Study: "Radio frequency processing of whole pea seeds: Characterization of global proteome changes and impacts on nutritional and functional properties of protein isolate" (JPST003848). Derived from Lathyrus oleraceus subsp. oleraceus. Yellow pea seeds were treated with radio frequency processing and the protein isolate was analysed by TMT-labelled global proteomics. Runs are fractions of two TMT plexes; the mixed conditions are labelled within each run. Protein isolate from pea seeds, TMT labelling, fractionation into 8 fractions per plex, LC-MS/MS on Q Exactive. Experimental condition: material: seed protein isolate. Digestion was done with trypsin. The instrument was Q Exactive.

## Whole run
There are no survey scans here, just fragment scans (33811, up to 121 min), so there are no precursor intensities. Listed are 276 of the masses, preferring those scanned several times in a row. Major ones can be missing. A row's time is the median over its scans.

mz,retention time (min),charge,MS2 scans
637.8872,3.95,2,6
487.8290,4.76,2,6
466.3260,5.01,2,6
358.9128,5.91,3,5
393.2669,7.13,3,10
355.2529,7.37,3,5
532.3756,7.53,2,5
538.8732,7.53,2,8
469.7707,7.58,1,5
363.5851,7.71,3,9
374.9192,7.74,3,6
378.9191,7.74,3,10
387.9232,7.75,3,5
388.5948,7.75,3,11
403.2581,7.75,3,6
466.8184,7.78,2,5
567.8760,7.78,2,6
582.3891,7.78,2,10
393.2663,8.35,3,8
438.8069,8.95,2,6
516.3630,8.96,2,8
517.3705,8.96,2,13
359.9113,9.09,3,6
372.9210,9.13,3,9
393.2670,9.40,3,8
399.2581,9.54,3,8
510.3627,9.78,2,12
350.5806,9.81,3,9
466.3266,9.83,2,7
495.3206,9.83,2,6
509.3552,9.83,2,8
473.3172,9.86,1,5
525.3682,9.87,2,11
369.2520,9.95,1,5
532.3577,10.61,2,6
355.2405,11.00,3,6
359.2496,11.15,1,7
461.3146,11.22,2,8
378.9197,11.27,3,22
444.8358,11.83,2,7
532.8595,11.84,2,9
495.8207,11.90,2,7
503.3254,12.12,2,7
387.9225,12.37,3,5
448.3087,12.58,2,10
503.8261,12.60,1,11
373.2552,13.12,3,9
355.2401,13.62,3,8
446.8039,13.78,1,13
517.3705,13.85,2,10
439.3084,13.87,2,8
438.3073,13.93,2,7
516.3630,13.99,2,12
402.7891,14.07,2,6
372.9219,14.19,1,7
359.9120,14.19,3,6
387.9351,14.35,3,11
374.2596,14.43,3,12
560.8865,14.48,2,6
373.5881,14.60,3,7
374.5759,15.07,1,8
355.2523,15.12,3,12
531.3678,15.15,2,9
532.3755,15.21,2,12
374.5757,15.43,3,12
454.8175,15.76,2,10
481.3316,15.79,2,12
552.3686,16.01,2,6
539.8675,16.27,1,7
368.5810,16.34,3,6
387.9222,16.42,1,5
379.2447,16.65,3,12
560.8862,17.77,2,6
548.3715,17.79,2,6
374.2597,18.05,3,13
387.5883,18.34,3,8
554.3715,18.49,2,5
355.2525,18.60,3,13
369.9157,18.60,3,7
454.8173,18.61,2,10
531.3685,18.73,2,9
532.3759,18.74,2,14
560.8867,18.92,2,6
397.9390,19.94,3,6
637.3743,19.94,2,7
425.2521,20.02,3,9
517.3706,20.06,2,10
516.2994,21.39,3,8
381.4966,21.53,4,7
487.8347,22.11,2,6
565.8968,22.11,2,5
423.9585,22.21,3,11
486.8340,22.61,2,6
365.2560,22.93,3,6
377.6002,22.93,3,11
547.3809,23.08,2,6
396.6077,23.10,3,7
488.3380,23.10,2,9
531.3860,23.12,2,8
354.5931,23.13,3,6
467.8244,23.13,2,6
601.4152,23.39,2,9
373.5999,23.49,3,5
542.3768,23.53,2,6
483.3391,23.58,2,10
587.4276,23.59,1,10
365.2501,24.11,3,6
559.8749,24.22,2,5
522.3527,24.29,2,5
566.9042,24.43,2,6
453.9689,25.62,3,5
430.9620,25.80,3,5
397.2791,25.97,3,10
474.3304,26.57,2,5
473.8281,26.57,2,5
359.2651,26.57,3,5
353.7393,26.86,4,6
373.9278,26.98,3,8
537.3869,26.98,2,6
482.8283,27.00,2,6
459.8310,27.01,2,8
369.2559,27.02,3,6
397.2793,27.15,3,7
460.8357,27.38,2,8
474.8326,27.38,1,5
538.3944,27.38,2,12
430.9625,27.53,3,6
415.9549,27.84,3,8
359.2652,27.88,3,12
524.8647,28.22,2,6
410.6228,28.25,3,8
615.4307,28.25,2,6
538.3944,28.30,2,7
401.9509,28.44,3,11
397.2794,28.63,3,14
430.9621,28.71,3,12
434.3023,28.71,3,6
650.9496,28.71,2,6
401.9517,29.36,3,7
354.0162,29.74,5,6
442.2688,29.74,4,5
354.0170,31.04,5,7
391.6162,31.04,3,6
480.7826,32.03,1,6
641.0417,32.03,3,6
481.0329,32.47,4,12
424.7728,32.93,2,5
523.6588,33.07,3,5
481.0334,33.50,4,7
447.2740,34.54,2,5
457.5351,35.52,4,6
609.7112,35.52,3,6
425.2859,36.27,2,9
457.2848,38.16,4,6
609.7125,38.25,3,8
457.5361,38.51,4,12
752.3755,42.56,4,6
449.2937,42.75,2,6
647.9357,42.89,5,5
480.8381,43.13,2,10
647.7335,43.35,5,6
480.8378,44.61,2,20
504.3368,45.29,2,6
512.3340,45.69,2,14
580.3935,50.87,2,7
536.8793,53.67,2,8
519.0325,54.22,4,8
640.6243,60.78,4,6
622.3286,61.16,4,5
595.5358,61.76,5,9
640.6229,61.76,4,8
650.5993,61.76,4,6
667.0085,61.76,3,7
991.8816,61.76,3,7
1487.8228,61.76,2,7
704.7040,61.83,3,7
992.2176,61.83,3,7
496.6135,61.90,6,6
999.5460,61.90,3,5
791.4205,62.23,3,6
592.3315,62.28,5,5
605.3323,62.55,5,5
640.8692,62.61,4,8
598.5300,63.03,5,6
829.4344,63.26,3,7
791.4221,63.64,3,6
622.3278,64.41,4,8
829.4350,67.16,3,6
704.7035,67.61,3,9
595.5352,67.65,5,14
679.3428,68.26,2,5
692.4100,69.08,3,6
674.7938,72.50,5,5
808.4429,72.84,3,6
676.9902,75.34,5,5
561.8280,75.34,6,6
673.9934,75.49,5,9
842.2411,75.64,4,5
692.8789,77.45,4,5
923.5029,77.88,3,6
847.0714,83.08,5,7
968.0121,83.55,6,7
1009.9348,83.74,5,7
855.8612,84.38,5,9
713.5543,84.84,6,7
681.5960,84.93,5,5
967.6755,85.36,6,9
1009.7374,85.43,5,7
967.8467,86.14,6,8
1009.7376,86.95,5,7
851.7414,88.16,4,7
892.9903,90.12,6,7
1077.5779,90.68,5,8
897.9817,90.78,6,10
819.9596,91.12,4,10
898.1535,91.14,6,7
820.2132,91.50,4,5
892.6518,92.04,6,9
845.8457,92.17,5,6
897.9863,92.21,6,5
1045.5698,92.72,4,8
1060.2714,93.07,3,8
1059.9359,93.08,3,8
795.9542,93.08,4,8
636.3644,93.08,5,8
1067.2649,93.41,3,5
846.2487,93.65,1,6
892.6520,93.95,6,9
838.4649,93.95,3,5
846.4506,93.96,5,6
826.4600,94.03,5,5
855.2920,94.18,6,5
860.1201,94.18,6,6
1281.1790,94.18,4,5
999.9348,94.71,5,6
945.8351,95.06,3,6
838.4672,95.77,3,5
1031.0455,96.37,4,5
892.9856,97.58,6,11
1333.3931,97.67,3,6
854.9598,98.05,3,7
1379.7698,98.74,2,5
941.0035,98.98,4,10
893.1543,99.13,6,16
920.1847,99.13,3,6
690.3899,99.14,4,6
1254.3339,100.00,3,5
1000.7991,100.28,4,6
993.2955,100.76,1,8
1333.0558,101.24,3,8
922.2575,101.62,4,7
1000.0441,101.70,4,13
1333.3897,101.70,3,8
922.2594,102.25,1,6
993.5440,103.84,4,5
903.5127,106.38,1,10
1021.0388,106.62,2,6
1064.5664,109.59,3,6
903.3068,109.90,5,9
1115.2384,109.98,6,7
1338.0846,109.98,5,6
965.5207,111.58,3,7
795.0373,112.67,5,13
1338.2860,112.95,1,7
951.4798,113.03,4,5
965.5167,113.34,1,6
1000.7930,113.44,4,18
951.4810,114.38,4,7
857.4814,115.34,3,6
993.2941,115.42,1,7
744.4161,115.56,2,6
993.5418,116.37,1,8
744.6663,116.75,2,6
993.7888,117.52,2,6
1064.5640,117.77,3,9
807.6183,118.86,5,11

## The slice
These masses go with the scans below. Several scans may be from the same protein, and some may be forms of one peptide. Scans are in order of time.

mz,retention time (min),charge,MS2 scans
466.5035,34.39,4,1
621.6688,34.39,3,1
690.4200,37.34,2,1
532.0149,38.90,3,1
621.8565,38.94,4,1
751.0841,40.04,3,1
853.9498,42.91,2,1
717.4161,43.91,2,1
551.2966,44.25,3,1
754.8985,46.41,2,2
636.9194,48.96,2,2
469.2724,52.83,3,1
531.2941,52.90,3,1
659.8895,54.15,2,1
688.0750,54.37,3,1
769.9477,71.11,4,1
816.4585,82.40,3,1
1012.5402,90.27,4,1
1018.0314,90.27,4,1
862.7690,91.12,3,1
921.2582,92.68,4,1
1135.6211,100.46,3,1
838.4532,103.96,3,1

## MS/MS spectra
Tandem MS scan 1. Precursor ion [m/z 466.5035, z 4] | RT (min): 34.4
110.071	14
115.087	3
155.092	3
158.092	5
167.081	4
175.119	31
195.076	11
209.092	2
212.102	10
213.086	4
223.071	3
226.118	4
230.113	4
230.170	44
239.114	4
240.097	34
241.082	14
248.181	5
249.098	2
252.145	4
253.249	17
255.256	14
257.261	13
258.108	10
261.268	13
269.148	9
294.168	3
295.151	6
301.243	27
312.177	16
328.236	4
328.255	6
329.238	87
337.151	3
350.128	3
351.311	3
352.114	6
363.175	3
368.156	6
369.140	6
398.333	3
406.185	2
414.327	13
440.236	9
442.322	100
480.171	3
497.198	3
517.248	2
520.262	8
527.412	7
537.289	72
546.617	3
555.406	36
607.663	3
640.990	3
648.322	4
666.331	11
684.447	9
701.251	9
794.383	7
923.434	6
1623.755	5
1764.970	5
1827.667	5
Assignments: 175.119 [y1], 312.177 [y2], 440.236 [y3], 537.289 [y4], 269.148 [y4^2], 666.331 [y5], 794.383 [y6], 923.434 [y7], 329.238 [b1], 442.322 [b2], 555.406 [b3], 684.447 [b4], 158.092 [y1-NH3], 294.168 [y2-H2O], 295.151 [y2-NH3], 520.262 [y4-NH3], 648.322 [y5-H2O], 517.248 [y8-H2O^2], 301.243 [a1], 414.327 [a2], 527.412 [a3], 226.118 [PQ internal], 230.113 [EQ-CO internal], 240.097 [EQ-H2O internal], 258.108 [EQ internal], 363.175 [PQH internal], 110.071 [immonium H], 230.170 [whole tag]
Leading candidate: [TMT6plex]-VLLEQQEQEPQHR, secure

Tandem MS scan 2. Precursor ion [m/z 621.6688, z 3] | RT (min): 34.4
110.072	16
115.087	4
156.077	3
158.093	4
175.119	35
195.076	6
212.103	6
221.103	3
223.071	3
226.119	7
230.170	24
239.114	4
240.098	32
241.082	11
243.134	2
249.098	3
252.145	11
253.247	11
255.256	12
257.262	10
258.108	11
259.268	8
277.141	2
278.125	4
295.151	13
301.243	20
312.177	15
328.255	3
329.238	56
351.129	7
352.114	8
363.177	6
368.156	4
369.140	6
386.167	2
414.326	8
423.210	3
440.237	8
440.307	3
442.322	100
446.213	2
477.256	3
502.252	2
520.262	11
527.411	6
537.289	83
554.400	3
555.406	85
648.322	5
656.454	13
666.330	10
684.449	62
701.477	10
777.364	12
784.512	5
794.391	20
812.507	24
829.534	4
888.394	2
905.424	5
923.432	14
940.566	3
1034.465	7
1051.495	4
The same neutral mass as scan 1, at another charge and at about the same time. Shared peaks include that scan's b4, y1, y2, y3, y4, y5, y6 and y7.
Assignments: 175.119 [y1], 312.177 [y2], 440.237 [y3], 537.289 [y4], 666.330 [y5], 794.391 [y6], 923.432 [y7], 1051.495 [y8], 329.238 [b1], 442.322 [b2], 555.406 [b3], 684.449 [b4], 812.507 [b5], 940.566 [b6], 158.093 [y1-NH3], 295.151 [y2-NH3], 423.210 [y3-NH3], 520.262 [y4-NH3], 648.322 [y5-H2O], 777.364 [y6-NH3], 905.424 [y7-H2O], 1034.465 [y8-NH3], 301.243 [a1], 414.326 [a2], 527.411 [a3], 656.454 [a4], 784.512 [a5], 226.119 [PQ internal], 240.098 [EQ-H2O internal], 243.134 [LE internal], 258.108 [EQ internal], 363.177 [PQH internal], 368.156 [EQQ-H2O internal], 386.167 [EQQ internal], 110.072 [immonium H], 230.170 [whole tag]
Leading candidate: [TMT6plex]-VLLEQQEQEPQHR, secure

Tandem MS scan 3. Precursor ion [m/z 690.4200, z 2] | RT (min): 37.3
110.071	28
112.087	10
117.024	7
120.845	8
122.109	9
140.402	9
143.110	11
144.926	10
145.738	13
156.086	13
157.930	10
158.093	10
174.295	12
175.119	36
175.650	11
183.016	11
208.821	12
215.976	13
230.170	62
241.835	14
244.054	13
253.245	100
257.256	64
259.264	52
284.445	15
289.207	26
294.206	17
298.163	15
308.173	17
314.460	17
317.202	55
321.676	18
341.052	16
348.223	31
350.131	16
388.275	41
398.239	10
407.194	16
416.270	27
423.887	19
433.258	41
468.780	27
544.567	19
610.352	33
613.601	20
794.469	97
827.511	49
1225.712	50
Assignments: 175.119 [y1], 827.511 [y9], 317.202 [b1], 416.270 [b2], 610.352 [b4], 794.469 [b6], 433.258 [b7^2], 468.780 [b8^2], 158.093 [y1-NH3], 289.207 [a1], 388.275 [a2], 308.173 [HGI internal], 110.071 [immonium H], 112.087 [immonium R-NH3], 230.170 [whole tag]
Leading candidate: [TMT6plex]-SVHGIAAAVVAR, secure

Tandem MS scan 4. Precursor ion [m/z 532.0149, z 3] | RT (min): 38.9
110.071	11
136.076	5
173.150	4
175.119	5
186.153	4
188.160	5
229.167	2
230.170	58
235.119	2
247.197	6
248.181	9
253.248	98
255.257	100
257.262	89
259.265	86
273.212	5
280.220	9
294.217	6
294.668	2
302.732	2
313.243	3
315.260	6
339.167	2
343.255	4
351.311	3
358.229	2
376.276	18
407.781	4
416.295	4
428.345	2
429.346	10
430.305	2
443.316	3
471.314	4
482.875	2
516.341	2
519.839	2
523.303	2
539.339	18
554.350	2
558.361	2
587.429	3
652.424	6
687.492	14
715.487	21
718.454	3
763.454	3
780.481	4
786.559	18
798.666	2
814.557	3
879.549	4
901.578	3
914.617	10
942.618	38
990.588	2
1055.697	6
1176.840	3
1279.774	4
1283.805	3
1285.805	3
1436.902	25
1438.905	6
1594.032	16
Assignments: 376.276 [y1], 539.339 [y2], 652.424 [y3], 780.481 [y4], 879.549 [y5], 587.429 [b1], 294.217 [b1^2], 715.487 [b2], 814.557 [b3], 407.781 [b3^2], 942.618 [b4], 1055.697 [b5], 763.454 [y4-NH3], 990.588 [y6-NH3], 519.839 [b5-NH3^2], 687.492 [a2], 786.559 [a3], 914.617 [a4], 1594.032 [precursor], 136.076 [immonium Y], 230.170 [whole tag]
Leading candidate: [TMT6plex]-K[TMT6plex]QVQLYK[TMT6plex], secure

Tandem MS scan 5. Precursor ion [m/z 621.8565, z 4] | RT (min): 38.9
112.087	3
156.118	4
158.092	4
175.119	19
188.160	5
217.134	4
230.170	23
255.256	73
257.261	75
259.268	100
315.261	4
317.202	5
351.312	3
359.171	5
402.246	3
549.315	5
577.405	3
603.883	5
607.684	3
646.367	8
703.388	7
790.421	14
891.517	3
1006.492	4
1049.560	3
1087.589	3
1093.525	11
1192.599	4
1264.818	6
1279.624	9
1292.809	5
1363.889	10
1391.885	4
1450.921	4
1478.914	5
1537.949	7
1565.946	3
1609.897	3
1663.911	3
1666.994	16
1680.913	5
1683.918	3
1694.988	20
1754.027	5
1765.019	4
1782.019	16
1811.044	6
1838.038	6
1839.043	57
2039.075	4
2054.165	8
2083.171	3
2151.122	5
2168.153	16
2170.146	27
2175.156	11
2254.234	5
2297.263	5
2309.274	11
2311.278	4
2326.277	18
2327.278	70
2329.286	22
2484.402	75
Assignments: 175.119 [y1], 402.246 [y3], 549.315 [y4], 646.367 [y5], 703.388 [y6], 790.421 [y7], 1006.492 [y9], 1093.525 [y10], 1192.599 [y11], 1279.624 [y12], 317.202 [b1], 1292.809 [b6], 1391.885 [b7], 1478.914 [b8], 1565.946 [b9], 1694.988 [b10], 1782.019 [b11], 891.517 [b11^2], 1839.043 [b12], 2083.171 [b14], 158.092 [y1-NH3], 1264.818 [a6], 1363.889 [a7], 1450.921 [a8], 1537.949 [a9], 1666.994 [a10], 1754.027 [a11], 1811.044 [a12], 2484.402 [precursor], 359.171 [PFN internal], 112.087 [immonium R-NH3], 230.170 [whole tag]
Leading candidate: [TMT6plex]-SSSK[TMT6plex]K[TMT6plex]SVSSESGPFNLR, secure

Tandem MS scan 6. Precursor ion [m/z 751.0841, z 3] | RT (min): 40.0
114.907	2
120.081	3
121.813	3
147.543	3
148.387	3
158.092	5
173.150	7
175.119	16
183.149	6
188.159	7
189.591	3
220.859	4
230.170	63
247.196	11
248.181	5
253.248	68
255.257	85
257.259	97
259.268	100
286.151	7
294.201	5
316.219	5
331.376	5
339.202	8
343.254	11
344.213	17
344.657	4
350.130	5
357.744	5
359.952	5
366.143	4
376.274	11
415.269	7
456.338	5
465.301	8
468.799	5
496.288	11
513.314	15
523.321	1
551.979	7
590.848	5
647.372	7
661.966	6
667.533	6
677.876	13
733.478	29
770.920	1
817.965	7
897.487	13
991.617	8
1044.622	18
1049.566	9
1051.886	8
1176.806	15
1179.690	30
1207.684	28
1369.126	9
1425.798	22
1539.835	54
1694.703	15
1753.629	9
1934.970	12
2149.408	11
Assignments: 175.119 [y1], 513.314 [y4], 897.487 [y8], 344.213 [b1], 415.269 [b3^2], 1044.622 [b5], 1207.684 [b6], 677.876 [b7^2], 1425.798 [b8], 1539.835 [b9], 158.092 [y1-NH3], 286.151 [y2-NH3], 496.288 [y4-NH3], 316.219 [a1], 1179.690 [a6], 339.202 [QPL internal], 120.081 [immonium F], 230.170 [whole tag]
Leading candidate: [TMT6plex]-NQK[TMT6plex]QSYFANAQPLQR, secure

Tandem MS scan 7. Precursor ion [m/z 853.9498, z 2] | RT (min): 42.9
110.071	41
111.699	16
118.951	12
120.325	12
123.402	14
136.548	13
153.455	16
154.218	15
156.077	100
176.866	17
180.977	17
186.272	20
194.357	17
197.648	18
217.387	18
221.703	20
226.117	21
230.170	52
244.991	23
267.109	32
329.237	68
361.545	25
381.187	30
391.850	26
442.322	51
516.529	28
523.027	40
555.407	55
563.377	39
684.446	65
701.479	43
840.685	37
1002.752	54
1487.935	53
Compared with scan 2, the neutral mass is about 156.10 Da lighter. Shared peaks include that scan's b1, b2, b3 and b4. Shifted by that mass: scan 2's y2 to 156.077 (y1 here), y4 to 381.187 (y3 here).
Assignments: 156.077 [y1], 381.187 [y3], 329.237 [b1], 442.322 [b2], 555.407 [b3], 684.446 [b4], 267.109 [y2-NH3], 110.071 [immonium H], 230.170 [whole tag]
Leading candidate: [TMT6plex]-VLLEQQEQEPQH, secure

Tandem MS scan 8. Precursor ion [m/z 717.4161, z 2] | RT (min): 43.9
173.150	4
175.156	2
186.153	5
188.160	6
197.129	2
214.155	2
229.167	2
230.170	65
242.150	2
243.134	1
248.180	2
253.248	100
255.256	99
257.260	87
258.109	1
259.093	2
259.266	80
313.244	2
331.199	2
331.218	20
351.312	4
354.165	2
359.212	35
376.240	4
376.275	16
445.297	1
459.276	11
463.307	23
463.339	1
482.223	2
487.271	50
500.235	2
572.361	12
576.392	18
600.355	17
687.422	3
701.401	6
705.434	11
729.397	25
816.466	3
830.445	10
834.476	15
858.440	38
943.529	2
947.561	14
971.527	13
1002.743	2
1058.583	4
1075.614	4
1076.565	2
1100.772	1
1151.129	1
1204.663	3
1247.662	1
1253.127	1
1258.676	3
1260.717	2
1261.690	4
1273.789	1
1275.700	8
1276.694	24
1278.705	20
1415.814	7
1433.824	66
Assignments: 376.275 [y1], 463.307 [y2], 576.392 [y3], 705.434 [y4], 834.476 [y5], 947.561 [y6], 1075.614 [y7], 359.212 [b1], 487.271 [b2], 600.355 [b3], 729.397 [b4], 858.440 [b5], 971.527 [b6], 445.297 [y2-H2O], 687.422 [y4-H2O], 816.466 [y5-H2O], 1058.583 [y7-NH3], 331.218 [a1], 459.276 [a2], 572.361 [a3], 701.401 [a4], 830.445 [a5], 943.529 [a6], 1433.824 [precursor], 500.235 [QIEE internal], 230.170 [whole tag]
Leading candidate: [TMT6plex]-EQIEELSK[TMT6plex], secure

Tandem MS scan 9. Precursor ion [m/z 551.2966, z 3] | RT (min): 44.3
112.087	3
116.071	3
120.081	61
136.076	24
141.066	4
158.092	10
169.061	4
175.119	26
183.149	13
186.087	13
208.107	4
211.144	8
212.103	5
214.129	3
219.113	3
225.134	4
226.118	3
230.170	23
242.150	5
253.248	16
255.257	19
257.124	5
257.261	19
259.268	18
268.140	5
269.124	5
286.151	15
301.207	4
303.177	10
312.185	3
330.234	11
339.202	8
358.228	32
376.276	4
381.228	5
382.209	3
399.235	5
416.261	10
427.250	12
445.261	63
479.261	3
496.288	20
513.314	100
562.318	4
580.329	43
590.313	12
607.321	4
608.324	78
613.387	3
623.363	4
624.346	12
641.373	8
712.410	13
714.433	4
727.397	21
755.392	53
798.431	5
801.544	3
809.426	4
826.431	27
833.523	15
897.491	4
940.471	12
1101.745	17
Relative to scan 6, the neutral mass is about 599.36 Da lighter. The peaks in common include scan 6's y1, y4 and y8. Moved by the same mass: that scan's b5 to 445.261 (b2 here), b6 to 608.324 (b3 here), b8 to 826.431 (b5 here), b9 to 940.471 (b6 here).
Assignments: 175.119 [y1], 303.177 [y2], 416.261 [y3], 513.314 [y4], 641.373 [y5], 712.410 [y6], 897.491 [y8], 358.228 [b1], 445.261 [b2], 608.324 [b3], 755.392 [b4], 826.431 [b5], 940.471 [b6], 158.092 [y1-NH3], 286.151 [y2-NH3], 399.235 [y3-NH3], 496.288 [y4-NH3], 624.346 [y5-NH3], 809.426 [y7-NH3], 427.250 [b2-H2O], 590.313 [b3-H2O], 330.234 [a1], 580.329 [a3], 727.397 [a4], 798.431 [a5], 183.149 [PL-CO internal], 186.087 [AN internal], 211.144 [PL internal], 219.113 [FA internal], 226.118 [QP internal], 242.150 [LQ internal], 257.124 [ANA internal], 339.202 [QPL internal], 112.087 [immonium R-NH3], 120.081 [immonium F], 136.076 [immonium Y], 230.170 [whole tag]
Leading candidate: [TMT6plex]-QSYFANAQPLQR, secure

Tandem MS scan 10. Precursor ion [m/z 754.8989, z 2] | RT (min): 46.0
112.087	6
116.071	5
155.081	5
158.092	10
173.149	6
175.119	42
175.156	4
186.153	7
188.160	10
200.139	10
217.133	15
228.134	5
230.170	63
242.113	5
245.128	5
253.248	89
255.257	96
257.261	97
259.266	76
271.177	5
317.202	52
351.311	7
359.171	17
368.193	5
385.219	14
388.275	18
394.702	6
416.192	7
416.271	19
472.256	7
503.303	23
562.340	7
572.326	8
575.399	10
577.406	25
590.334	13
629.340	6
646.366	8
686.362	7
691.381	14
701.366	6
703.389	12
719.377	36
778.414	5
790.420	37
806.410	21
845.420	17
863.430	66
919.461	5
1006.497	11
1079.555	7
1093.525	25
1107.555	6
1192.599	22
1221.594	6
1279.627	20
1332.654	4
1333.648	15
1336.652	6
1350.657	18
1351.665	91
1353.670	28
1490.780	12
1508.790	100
Against scan 5, the neutral mass is about 975.61 Da lighter. Shared peaks include that scan's b1, y1, y5, y6, y7, y9, y10 and y11. Moved by the same mass: scan 5's b7 to 416.271 (b2 here), b8 to 503.303 (b3 here), b9 to 590.334 (b4 here), b10 to 719.377 (b5 here), b11 to 806.410 (b6 here).
Assignments: 175.119 [y1], 646.366 [y5], 703.389 [y6], 790.420 [y7], 919.461 [y8], 1006.497 [y9], 1093.525 [y10], 1192.599 [y11], 317.202 [b1], 416.271 [b2], 503.303 [b3], 590.334 [b4], 719.377 [b5], 806.410 [b6], 863.430 [b7], 1107.555 [b9], 1221.594 [b10], 158.092 [y1-NH3], 271.177 [y2-NH3], 385.219 [y3-NH3], 629.340 [y5-NH3], 686.362 [y6-NH3], 572.326 [b4-H2O], 701.366 [b5-H2O], 845.420 [b7-H2O], 388.275 [a2], 562.340 [a4], 691.381 [a5], 778.414 [a6], 1079.555 [a9], 1508.790 [precursor], 242.113 [SGP internal], 359.171 [PFN internal], 416.192 [GPFN internal], 472.256 [PFNL internal], 112.087 [immonium R-NH3], 230.170 [whole tag]
Leading candidate: [TMT6plex]-SVSSESGPFNLR, secure

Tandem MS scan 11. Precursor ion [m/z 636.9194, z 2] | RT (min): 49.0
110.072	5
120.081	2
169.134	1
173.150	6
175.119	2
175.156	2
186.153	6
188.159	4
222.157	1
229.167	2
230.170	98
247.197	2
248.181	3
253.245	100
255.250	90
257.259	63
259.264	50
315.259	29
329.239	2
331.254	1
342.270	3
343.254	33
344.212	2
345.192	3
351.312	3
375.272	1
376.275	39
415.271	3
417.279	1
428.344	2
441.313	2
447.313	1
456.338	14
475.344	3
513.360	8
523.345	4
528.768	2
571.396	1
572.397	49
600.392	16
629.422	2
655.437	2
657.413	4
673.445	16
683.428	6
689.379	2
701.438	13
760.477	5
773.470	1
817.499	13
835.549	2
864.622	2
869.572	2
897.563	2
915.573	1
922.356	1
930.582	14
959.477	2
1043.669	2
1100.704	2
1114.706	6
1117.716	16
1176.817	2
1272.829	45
Assignments: 376.275 [y1], 475.344 [y2], 572.397 [y3], 673.445 [y4], 760.477 [y5], 817.499 [y6], 930.582 [y7], 343.254 [b1], 456.338 [b2], 513.360 [b3], 600.392 [b4], 701.438 [b5], 897.563 [b7], 655.437 [y4-H2O], 683.428 [b5-H2O], 315.259 [a1], 428.344 [a2], 1272.829 [precursor], 230.170 [whole tag]
Leading candidate: [TMT6plex]-ILGSTPVK[TMT6plex], secure

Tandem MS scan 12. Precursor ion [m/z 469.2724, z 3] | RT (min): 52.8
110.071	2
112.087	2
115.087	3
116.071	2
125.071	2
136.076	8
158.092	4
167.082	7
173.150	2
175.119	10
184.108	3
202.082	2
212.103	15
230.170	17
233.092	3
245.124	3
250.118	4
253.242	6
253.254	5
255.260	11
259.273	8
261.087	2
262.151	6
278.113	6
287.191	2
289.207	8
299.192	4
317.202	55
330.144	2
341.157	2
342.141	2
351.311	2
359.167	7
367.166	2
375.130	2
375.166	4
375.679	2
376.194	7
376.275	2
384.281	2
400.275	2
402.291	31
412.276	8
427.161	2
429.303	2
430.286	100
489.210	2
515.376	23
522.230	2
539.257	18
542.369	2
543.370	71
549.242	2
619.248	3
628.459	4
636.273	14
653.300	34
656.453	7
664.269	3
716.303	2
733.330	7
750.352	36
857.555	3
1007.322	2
Assignments: 175.119 [y1], 262.151 [y2], 376.194 [y3], 539.257 [y4], 653.300 [y5], 750.352 [y6], 375.679 [y6^2], 317.202 [b1], 430.286 [b2], 543.370 [b3], 656.453 [b4], 158.092 [y1-NH3], 245.124 [y2-NH3], 359.167 [y3-NH3], 522.230 [y4-NH3], 636.273 [y5-NH3], 733.330 [y6-NH3], 367.166 [y6-NH3^2], 412.276 [b2-H2O], 289.207 [a1], 402.291 [a2], 515.376 [a3], 628.459 [a4], 184.108 [PN-CO internal], 202.082 [NS internal], 212.103 [PN internal], 250.118 [NY-CO internal], 278.113 [NY internal], 375.166 [PNY internal], 489.210 [PNYN internal], 112.087 [immonium R-NH3], 136.076 [immonium Y], 230.170 [whole tag]
Leading candidate: [TMT6plex]-SLLLPNYNSR, secure

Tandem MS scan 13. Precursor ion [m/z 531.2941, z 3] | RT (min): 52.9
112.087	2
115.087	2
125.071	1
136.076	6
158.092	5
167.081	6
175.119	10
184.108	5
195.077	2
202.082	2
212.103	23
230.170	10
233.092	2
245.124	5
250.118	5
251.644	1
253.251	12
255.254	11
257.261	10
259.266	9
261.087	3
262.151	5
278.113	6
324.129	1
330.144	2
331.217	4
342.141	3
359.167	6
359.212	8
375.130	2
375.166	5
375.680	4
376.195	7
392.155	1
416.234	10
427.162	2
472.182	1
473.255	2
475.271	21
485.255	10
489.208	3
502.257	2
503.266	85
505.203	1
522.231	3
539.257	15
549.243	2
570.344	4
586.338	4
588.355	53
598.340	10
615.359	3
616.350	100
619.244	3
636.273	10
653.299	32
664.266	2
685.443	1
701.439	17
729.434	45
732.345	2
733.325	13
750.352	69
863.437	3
Against scan 12, the neutral mass is about 186.07 Da heavier. The peaks in common include that scan's y1, y2, y3, y4, y5, y6 and y6^2. Shifted by that mass: scan 12's b1 to 503.266 (b3 here), b2 to 616.350 (b4 here), b3 to 729.434 (b5 here).
Assignments: 175.119 [y1], 262.151 [y2], 376.195 [y3], 539.257 [y4], 653.299 [y5], 750.352 [y6], 375.680 [y6^2], 863.437 [y7], 359.212 [b1], 416.234 [b2], 503.266 [b3], 616.350 [b4], 729.434 [b5], 158.092 [y1-NH3], 245.124 [y2-NH3], 359.167 [y3-NH3], 522.231 [y4-NH3], 636.273 [y5-NH3], 732.345 [y6-H2O], 733.325 [y6-NH3], 485.255 [b3-H2O], 598.340 [b4-H2O], 331.217 [a1], 475.271 [a3], 588.355 [a4], 701.439 [a5], 184.108 [PN-CO internal], 202.082 [NS internal], 212.103 [PN internal], 250.118 [NY-CO internal], 278.113 [NY internal], 375.166 [PNY internal], 392.155 [NYN internal], 489.208 [PNYN internal], 112.087 [immonium R-NH3], 136.076 [immonium Y], 230.170 [whole tag]
Leading candidate: [TMT6plex]-EGSLLLPNYNSR, secure

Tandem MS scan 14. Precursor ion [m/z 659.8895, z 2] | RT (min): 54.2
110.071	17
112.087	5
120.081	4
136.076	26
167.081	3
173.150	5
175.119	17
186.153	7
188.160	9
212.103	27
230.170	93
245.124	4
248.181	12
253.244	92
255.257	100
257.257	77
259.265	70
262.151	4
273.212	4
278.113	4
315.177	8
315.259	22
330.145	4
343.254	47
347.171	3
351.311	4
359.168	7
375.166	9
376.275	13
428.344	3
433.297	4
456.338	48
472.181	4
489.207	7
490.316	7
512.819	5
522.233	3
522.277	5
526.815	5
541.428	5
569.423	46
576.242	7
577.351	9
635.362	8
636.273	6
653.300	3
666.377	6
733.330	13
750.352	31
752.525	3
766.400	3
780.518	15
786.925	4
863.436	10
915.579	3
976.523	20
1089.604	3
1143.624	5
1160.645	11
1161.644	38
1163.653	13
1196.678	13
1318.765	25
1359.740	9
Relative to scan 12, the neutral mass is about 87.03 Da lighter. The peaks in common include scan 12's y1, y2, y5 and y6. Moved by the same mass: that scan's b2 to 343.254 (b1 here), b3 to 456.338 (b2 here), b4 to 569.423 (b3 here).
Assignments: 175.119 [y1], 262.151 [y2], 653.300 [y5], 750.352 [y6], 863.436 [y7], 976.523 [y8], 343.254 [b1], 456.338 [b2], 569.423 [b3], 780.518 [b5], 245.124 [y2-NH3], 359.168 [y3-NH3], 522.233 [y4-NH3], 636.273 [y5-NH3], 733.330 [y6-NH3], 315.259 [a1], 428.344 [a2], 541.428 [a3], 752.525 [a5], 1318.765 [precursor], 375.166 [PNY internal], 489.207 [PNYN internal], 576.242 [PNYNS internal], 112.087 [immonium R-NH3], 136.076 [immonium Y], 230.170 [whole tag]
Leading candidate: [TMT6plex]-LLLPNYNSR, secure

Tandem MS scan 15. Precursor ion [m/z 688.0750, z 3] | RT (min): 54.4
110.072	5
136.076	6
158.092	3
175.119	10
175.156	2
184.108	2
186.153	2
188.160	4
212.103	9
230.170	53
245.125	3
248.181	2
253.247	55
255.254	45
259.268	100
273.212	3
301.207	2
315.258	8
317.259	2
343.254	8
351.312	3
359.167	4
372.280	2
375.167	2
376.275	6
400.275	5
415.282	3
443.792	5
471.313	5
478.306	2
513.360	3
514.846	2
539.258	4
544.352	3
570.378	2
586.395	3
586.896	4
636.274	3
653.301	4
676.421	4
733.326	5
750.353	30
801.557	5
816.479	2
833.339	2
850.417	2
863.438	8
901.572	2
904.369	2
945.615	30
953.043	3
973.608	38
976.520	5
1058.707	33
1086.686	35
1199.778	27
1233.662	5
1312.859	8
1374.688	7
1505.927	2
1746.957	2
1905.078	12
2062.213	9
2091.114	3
Assignments: 175.119 [y1], 539.258 [y4], 653.301 [y5], 750.353 [y6], 863.438 [y7], 976.520 [y8], 1233.662 [y11], 343.254 [b1], 415.282 [b3^2], 443.792 [b4^2], 973.608 [b5], 1086.686 [b6], 1199.778 [b7], 1312.859 [b8], 158.092 [y1-NH3], 245.125 [y2-NH3], 359.167 [y3-NH3], 636.274 [y5-NH3], 733.326 [y6-NH3], 478.306 [b5-H2O^2], 315.258 [a1], 801.557 [a3], 945.615 [a5], 2062.213 [precursor], 375.167 [PNY internal], 136.076 [immonium Y], 230.170 [whole tag]
Leading candidate: [TMT6plex]-LK[TMT6plex]EGSLLLPNYNSR, uncertain; else [TMT6plex]-IK[TMT6plex]EGSLLLPNYNSR, uncertain
Mass alone cannot separate the I and L versions.

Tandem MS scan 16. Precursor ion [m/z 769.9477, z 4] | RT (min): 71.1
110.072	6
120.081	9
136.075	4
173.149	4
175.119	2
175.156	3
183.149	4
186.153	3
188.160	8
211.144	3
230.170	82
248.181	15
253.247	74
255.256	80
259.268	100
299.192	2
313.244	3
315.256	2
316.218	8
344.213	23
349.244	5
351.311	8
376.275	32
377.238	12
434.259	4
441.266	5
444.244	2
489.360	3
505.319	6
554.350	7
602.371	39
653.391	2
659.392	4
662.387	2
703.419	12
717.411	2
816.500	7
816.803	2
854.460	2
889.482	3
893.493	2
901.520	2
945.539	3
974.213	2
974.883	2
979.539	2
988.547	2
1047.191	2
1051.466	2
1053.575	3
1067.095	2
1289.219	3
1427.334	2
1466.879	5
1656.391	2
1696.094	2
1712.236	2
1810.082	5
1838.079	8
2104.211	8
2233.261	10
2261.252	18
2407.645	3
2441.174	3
Assignments: 376.275 [y1], 505.319 [y2], 602.371 [y3], 703.419 [y4], 816.500 [y5], 945.539 [y6], 344.213 [b1], 441.266 [b2], 554.350 [b3], 717.411 [b4], 1838.079 [b10], 662.387 [b11^3], 2261.252 [b13], 316.218 [a1], 1810.082 [a10], 2233.261 [a13], 120.081 [immonium F], 136.075 [immonium Y], 230.170 [whole tag]
Leading candidate: [TMT6plex]-NPIYSN[Deamidated]K[TMT6plex]FGK[TMT6plex]FFEITPEK[TMT6plex], uncertain; else [TMT6plex]-NPIYSNK[TMT6plex]FGK[TMT6plex]FFEITPEK[TMT6plex] as its M+1 isotope, outside chance
The 1 Da shift has two readings: isotope or deamidation.

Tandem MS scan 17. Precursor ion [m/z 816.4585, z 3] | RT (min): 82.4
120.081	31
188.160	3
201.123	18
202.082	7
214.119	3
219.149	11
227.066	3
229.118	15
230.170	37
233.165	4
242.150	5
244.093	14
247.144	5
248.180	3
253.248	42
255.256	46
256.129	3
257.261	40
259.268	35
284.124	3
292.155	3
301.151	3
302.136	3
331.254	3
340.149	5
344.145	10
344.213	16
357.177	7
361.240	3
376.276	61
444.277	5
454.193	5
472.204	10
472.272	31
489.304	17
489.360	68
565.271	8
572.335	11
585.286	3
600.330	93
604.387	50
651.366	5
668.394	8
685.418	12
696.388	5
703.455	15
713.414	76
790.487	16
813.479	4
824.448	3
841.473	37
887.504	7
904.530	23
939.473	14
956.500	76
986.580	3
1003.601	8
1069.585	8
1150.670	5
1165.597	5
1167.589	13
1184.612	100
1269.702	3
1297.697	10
Assignments: 376.276 [y1], 489.360 [y2], 604.387 [y3], 703.455 [y4], 790.487 [y5], 904.530 [y6], 1003.601 [y7], 1150.670 [y8], 344.213 [b1], 472.272 [b2], 600.330 [b3], 713.414 [b4], 841.473 [b5], 956.500 [b6], 1069.585 [b7], 1184.612 [b8], 1297.697 [b9], 887.504 [y6-NH3], 986.580 [y7-NH3], 696.388 [b4-NH3], 824.448 [b5-NH3], 939.473 [b6-NH3], 1167.589 [b8-NH3], 444.277 [a2], 572.335 [a3], 685.418 [a4], 813.479 [a5], 1269.702 [a9], 201.123 [DL-CO internal], 202.082 [NS internal], 214.119 [VN internal], 219.149 [FV-CO internal], 229.118 [DL internal], 242.150 [QL internal], 244.093 [QD internal], 247.144 [FV internal], 284.124 [SVD-H2O internal], 301.151 [VNS internal], 302.136 [SVD internal], 344.145 [DLD internal], 357.177 [LQD internal], 472.204 [QDLD internal], 120.081 [immonium F], 230.170 [whole tag]
Leading candidate: [TMT6plex]-NQQLQDLDLFVNSVDLK[TMT6plex], uncertain; else [TMT6plex]-NQQLQDLDIFVNSVDIK[TMT6plex], uncertain
Mass alone cannot separate the I and L versions.

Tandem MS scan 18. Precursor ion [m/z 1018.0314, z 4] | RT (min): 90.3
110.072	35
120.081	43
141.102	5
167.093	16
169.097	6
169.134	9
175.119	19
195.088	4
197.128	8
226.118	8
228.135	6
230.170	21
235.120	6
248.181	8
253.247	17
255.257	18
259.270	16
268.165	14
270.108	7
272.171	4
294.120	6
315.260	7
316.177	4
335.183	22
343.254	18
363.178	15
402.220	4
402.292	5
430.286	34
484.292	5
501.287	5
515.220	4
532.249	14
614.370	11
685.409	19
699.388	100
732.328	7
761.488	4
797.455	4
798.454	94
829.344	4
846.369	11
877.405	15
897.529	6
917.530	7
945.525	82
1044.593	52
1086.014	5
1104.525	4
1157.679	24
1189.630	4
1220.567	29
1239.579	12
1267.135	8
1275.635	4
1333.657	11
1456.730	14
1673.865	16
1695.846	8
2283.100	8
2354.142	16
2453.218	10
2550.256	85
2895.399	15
Assignments: 175.119 [y1], 532.249 [y4], 732.328 [y6], 846.369 [y7], 1220.567 [y11], 1333.657 [y12], 1673.865 [y15], 2283.100 [y21], 2354.142 [y22], 2453.218 [y23], 2550.256 [y24], 1275.635 [y24^2], 1456.730 [y28^2], 343.254 [b1], 430.286 [b2], 699.388 [b5], 798.454 [b6], 945.525 [b7], 1044.593 [b8], 1157.679 [b9], 515.220 [y4-NH3], 829.344 [y7-NH3], 2895.399 [y28-NH3], 1189.630 [b22-H2O^2], 315.260 [a1], 402.292 [a2], 917.530 [a7], 141.102 [PA-CO internal], 167.093 [GH-CO internal], 169.097 [PA internal], 169.134 [PV-CO internal], 195.088 [GH internal], 197.128 [PV internal], 226.118 [PAG internal], 228.135 [IN internal], 235.120 [HP internal], 268.165 [PVA internal], 270.108 [PGD internal], 363.178 [PAGH internal], 110.072 [immonium H], 120.081 [immonium F], 230.170 [whole tag]
Leading candidate: [TMT6plex]-LSPGDVFVIPAGHPVAINASSDLNLIGFGINAENNER plus a sodium ion in place of a proton (+21.982 Da), site not determined, probable

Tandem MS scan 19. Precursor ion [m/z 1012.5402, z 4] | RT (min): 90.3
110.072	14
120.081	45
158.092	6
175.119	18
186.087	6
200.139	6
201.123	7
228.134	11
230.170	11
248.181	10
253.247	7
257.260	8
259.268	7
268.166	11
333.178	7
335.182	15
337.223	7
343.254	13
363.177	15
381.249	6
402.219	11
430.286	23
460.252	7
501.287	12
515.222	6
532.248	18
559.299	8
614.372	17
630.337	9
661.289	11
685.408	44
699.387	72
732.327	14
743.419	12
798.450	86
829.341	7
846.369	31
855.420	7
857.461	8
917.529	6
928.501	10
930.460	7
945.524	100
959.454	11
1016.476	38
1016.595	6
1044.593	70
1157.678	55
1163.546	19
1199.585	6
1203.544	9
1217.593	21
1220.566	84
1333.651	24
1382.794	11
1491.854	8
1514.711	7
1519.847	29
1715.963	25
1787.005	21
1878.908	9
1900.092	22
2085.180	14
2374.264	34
Relative to scan 18, this peptide measures about 21.96 Da lighter. Shared peaks include scan 18's b8, b9, y1, y4, y6, y7, y11 and y12.
Assignments: 175.119 [y1], 532.248 [y4], 661.289 [y5], 732.327 [y6], 846.369 [y7], 959.454 [y8], 1016.476 [y9], 1163.546 [y10], 1220.566 [y11], 1333.651 [y12], 343.254 [b1], 430.286 [b2], 699.387 [b5], 798.450 [b6], 945.524 [b7], 1044.593 [b8], 1157.678 [b9], 1382.794 [b12], 1519.847 [b13], 1715.963 [b15], 1787.005 [b16], 1900.092 [b17], 2085.180 [b19], 2374.264 [b22], 158.092 [y1-NH3], 515.222 [y4-NH3], 829.341 [y7-NH3], 1203.544 [y11-NH3], 917.529 [a7], 1016.595 [a8], 1491.854 [a13], 186.087 [NA internal], 200.139 [IN-CO internal], 228.134 [IN internal], 268.166 [PVA internal], 363.177 [PAGH internal], 381.249 [VIPA internal], 559.299 [PAGHPV internal], 110.072 [immonium H], 120.081 [immonium F], 230.170 [whole tag]
Leading candidate: [TMT6plex]-LSPGDVFVIPAGHPVAINASSDLNLIGFGINAENNER, secure

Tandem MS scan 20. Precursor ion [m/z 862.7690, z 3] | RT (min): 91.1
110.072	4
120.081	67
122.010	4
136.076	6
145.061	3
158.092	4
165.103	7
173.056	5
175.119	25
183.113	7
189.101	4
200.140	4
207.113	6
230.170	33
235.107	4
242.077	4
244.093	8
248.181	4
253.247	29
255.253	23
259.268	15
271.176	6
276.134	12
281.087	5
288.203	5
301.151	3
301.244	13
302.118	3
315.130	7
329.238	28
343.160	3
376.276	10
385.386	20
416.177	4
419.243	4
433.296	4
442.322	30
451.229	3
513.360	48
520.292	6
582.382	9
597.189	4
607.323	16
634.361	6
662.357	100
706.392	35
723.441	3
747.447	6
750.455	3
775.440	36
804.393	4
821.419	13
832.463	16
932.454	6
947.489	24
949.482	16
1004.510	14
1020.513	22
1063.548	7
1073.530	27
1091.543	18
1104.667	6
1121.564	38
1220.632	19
Assignments: 175.119 [y1], 288.203 [y2], 419.243 [y3], 520.292 [y4], 607.323 [y5], 706.392 [y6], 821.419 [y7], 949.482 [y8], 1020.513 [y9], 1121.564 [y10], 1220.632 [y11], 329.238 [b1], 442.322 [b2], 513.360 [b3], 662.357 [b4], 775.440 [b5], 832.463 [b6], 947.489 [b7], 1004.510 [b8], 1091.543 [b9], 158.092 [y1-NH3], 271.176 [y2-NH3], 804.393 [y7-NH3], 932.454 [y8-NH3], 1073.530 [b9-H2O], 301.244 [a1], 634.361 [a4], 747.447 [a5], 1063.548 [a9], 145.061 [GS internal], 173.056 [GD internal], 207.113 [SF-CO internal], 235.107 [SF internal], 244.093 [QD internal], 276.134 [FQ internal], 301.151 [TAQ internal], 315.130 [AQD internal], 343.160 [QDV internal], 416.177 [TAQD internal], 120.081 [immonium F], 230.170 [whole tag]
Leading candidate: [+229.1629]-VIAC[+45.9877]IGDGSFQVTAQDVSTMLR, probable

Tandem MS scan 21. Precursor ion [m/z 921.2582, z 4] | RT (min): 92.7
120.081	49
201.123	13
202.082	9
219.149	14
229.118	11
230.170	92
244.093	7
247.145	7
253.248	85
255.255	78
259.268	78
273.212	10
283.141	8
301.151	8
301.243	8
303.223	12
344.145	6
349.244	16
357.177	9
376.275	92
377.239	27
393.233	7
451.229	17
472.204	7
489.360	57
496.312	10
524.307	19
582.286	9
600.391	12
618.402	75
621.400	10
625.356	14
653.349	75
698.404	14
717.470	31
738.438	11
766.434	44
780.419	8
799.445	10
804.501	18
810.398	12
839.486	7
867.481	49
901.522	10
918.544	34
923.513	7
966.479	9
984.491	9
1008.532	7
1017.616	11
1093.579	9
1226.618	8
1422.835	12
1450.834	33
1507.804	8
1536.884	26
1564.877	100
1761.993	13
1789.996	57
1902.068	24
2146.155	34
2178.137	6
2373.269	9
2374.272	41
Assignments: no ion series assigned
Leading candidate: none found

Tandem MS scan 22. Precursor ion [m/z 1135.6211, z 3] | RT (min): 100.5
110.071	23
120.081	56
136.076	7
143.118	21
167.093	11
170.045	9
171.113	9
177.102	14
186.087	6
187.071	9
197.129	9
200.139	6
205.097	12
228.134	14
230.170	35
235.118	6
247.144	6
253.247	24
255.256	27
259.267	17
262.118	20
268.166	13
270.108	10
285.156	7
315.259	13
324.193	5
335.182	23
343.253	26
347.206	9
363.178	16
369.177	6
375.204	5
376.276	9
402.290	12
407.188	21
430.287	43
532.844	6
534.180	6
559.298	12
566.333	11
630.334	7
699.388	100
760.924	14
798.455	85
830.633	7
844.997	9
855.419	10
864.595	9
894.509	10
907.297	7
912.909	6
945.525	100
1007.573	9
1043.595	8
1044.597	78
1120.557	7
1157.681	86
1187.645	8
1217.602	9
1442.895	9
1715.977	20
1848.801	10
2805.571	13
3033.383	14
Relative to scan 19, this peptide measures about 642.29 Da lighter. The peaks in common include that scan's b1, b2, b5, b6, b7, b8, b9 and b15.
Assignments: 343.253 [b1], 430.287 [b2], 699.388 [b5], 798.455 [b6], 945.525 [b7], 1044.597 [b8], 1157.681 [b9], 1715.977 [b15], 1007.573 [b18^2], 1187.645 [b22^2], 186.087 [y2-H2O], 187.071 [y2-NH3], 315.259 [a1], 402.290 [a2], 143.118 [VA-CO internal], 171.113 [VA internal], 177.102 [GF-CO internal], 197.129 [PV internal], 200.139 [IN-CO internal], 205.097 [GF internal], 228.134 [IN internal], 235.118 [HP internal], 247.144 [VF internal], 262.118 [GFG internal], 268.166 [PVA internal], 270.108 [PGD internal], 285.156 [GIN internal], 363.178 [PAGH internal], 369.177 [PGDV internal], 375.204 [IGFG internal], 559.298 [PAGHPV internal], 566.333 [PVAINA internal], 110.071 [immonium H], 120.081 [immonium F], 230.170 [whole tag]
Leading candidate: [TMT6plex]-LSPGDVFVIPAGHPVAINASSDLNLIGFGINA, probable

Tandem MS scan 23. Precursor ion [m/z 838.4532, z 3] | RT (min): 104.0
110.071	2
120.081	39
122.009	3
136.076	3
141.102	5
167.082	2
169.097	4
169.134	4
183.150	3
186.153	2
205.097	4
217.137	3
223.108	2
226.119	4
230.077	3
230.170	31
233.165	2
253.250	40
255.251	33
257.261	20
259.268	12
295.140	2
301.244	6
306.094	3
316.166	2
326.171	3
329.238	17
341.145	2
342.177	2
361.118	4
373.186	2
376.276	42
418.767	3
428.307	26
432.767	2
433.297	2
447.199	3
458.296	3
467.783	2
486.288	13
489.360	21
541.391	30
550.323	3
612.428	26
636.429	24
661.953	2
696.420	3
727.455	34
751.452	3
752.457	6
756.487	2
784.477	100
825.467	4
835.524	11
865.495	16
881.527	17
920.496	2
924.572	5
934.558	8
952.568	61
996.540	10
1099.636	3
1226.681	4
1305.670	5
Assignments: 376.276 [y1], 489.360 [y2], 636.429 [y3], 751.452 [y4], 865.495 [y5], 996.540 [y6], 329.238 [b1], 428.307 [b2], 541.391 [b3], 612.428 [b4], 727.455 [b5], 784.477 [b6], 881.527 [b7], 952.568 [b8], 1099.636 [b9], 934.558 [b8-H2O], 301.244 [a1], 756.487 [a6], 924.572 [a8], 141.102 [PA-CO internal], 169.097 [PA internal], 205.097 [FG internal], 226.119 [GPA internal], 230.077 [ND internal], 306.094 [GC[+45.9877]V internal], 316.166 [PAF internal], 341.145 [AN[+0.9840]GP internal], 361.118 [MND internal], 373.186 [GPAF internal], 120.081 [immonium F], 230.170 [whole tag]
Leading candidate: [+229.1629]-VVIAN[+0.9840]GPAFGC[+45.9877]VLMNDFLK[+229.1629], probable

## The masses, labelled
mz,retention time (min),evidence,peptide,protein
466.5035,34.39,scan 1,[TMT6plex]-VLLEQQEQEPQHR,vc-2
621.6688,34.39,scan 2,[TMT6plex]-VLLEQQEQEPQHR,vc-2
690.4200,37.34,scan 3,[TMT6plex]-SVHGIAAAVVAR,Superoxide dismutase copper chaperone (A0A9D5AQ83)
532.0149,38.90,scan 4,[TMT6plex]-K[TMT6plex]QVQLYK[TMT6plex],vc-2
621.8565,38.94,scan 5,[TMT6plex]-SSSK[TMT6plex]K[TMT6plex]SVSSESGPFNLR,vc-2
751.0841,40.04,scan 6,[TMT6plex]-NQK[TMT6plex]QSYFANAQPLQR,vc-2
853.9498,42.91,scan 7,[TMT6plex]-VLLEQQEQEPQH,vc-2
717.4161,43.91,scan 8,[TMT6plex]-EQIEELSK[TMT6plex],vc-2
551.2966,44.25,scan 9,[TMT6plex]-QSYFANAQPLQR,vc-2
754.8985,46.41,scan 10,[TMT6plex]-SVSSESGPFNLR,vc-2
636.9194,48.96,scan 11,[TMT6plex]-ILGSTPVK[TMT6plex],Superoxide dismutase copper chaperone (A0A9D5AQ83)
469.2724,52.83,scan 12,[TMT6plex]-SLLLPNYNSR,vc-2
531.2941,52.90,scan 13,[TMT6plex]-EGSLLLPNYNSR,vc-2
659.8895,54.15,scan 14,[TMT6plex]-LLLPNYNSR,vc-2
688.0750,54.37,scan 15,[TMT6plex]-LK[TMT6plex]EGSLLLPNYNSR (I or L uncertain),vc-2
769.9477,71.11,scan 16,[TMT6plex]-NPIYSN[Deamidated]K[TMT6plex]FGK[TMT6plex]FFEITPEK[TMT6plex] (uncertain),vc-2
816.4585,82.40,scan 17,[TMT6plex]-NQQLQDLDLFVNSVDLK[TMT6plex] (I or L uncertain),vc-2
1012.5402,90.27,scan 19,[TMT6plex]-LSPGDVFVIPAGHPVAINASSDLNLIGFGINAENNER,vc-2
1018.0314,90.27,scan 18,"[TMT6plex]-LSPGDVFVIPAGHPVAINASSDLNLIGFGINAENNER plus a sodium ion in place of a proton (+21.982 Da), site not determined",vc-2
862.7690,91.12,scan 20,[+229.1629]-VIAC[+45.9877]IGDGSFQVTAQDVSTMLR,pyruvate decarboxylase (A0A9D4XXQ2)
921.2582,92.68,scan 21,unknown,-
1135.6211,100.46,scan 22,[TMT6plex]-LSPGDVFVIPAGHPVAINASSDLNLIGFGINA,vc-2
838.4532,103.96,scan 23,[+229.1629]-VVIAN[+0.9840]GPAFGC[+45.9877]VLMNDFLK[+229.1629],pyruvate decarboxylase (A0A9D4XXQ2)

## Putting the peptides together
- Scans 1, 2, 4, 5, 6, 7, 8, 9, 10, 12, 13, 14, 15, 16, 17, 18, 19 and 22: 16 peptides of Vicilin 47k (vc-2, D3VNE2). These scans cover residues 192-204, 226-233, 237-253, 256-302, 342-348, 351-387 and 423-437 of its 438 residues.
- Scans 3 and 11: 2 peptides of Superoxide dismutase copper chaperone (KIW84_042147, A0A9D5AQ83). These scans cover residues 123-130 and 271-282 of its 314 residues.
- Scans 20 and 23: 2 peptides of pyruvate decarboxylase (KIW84_034119, A0A9D4XXQ2). These scans cover residues 355-373 and 477-498 of its 606 residues.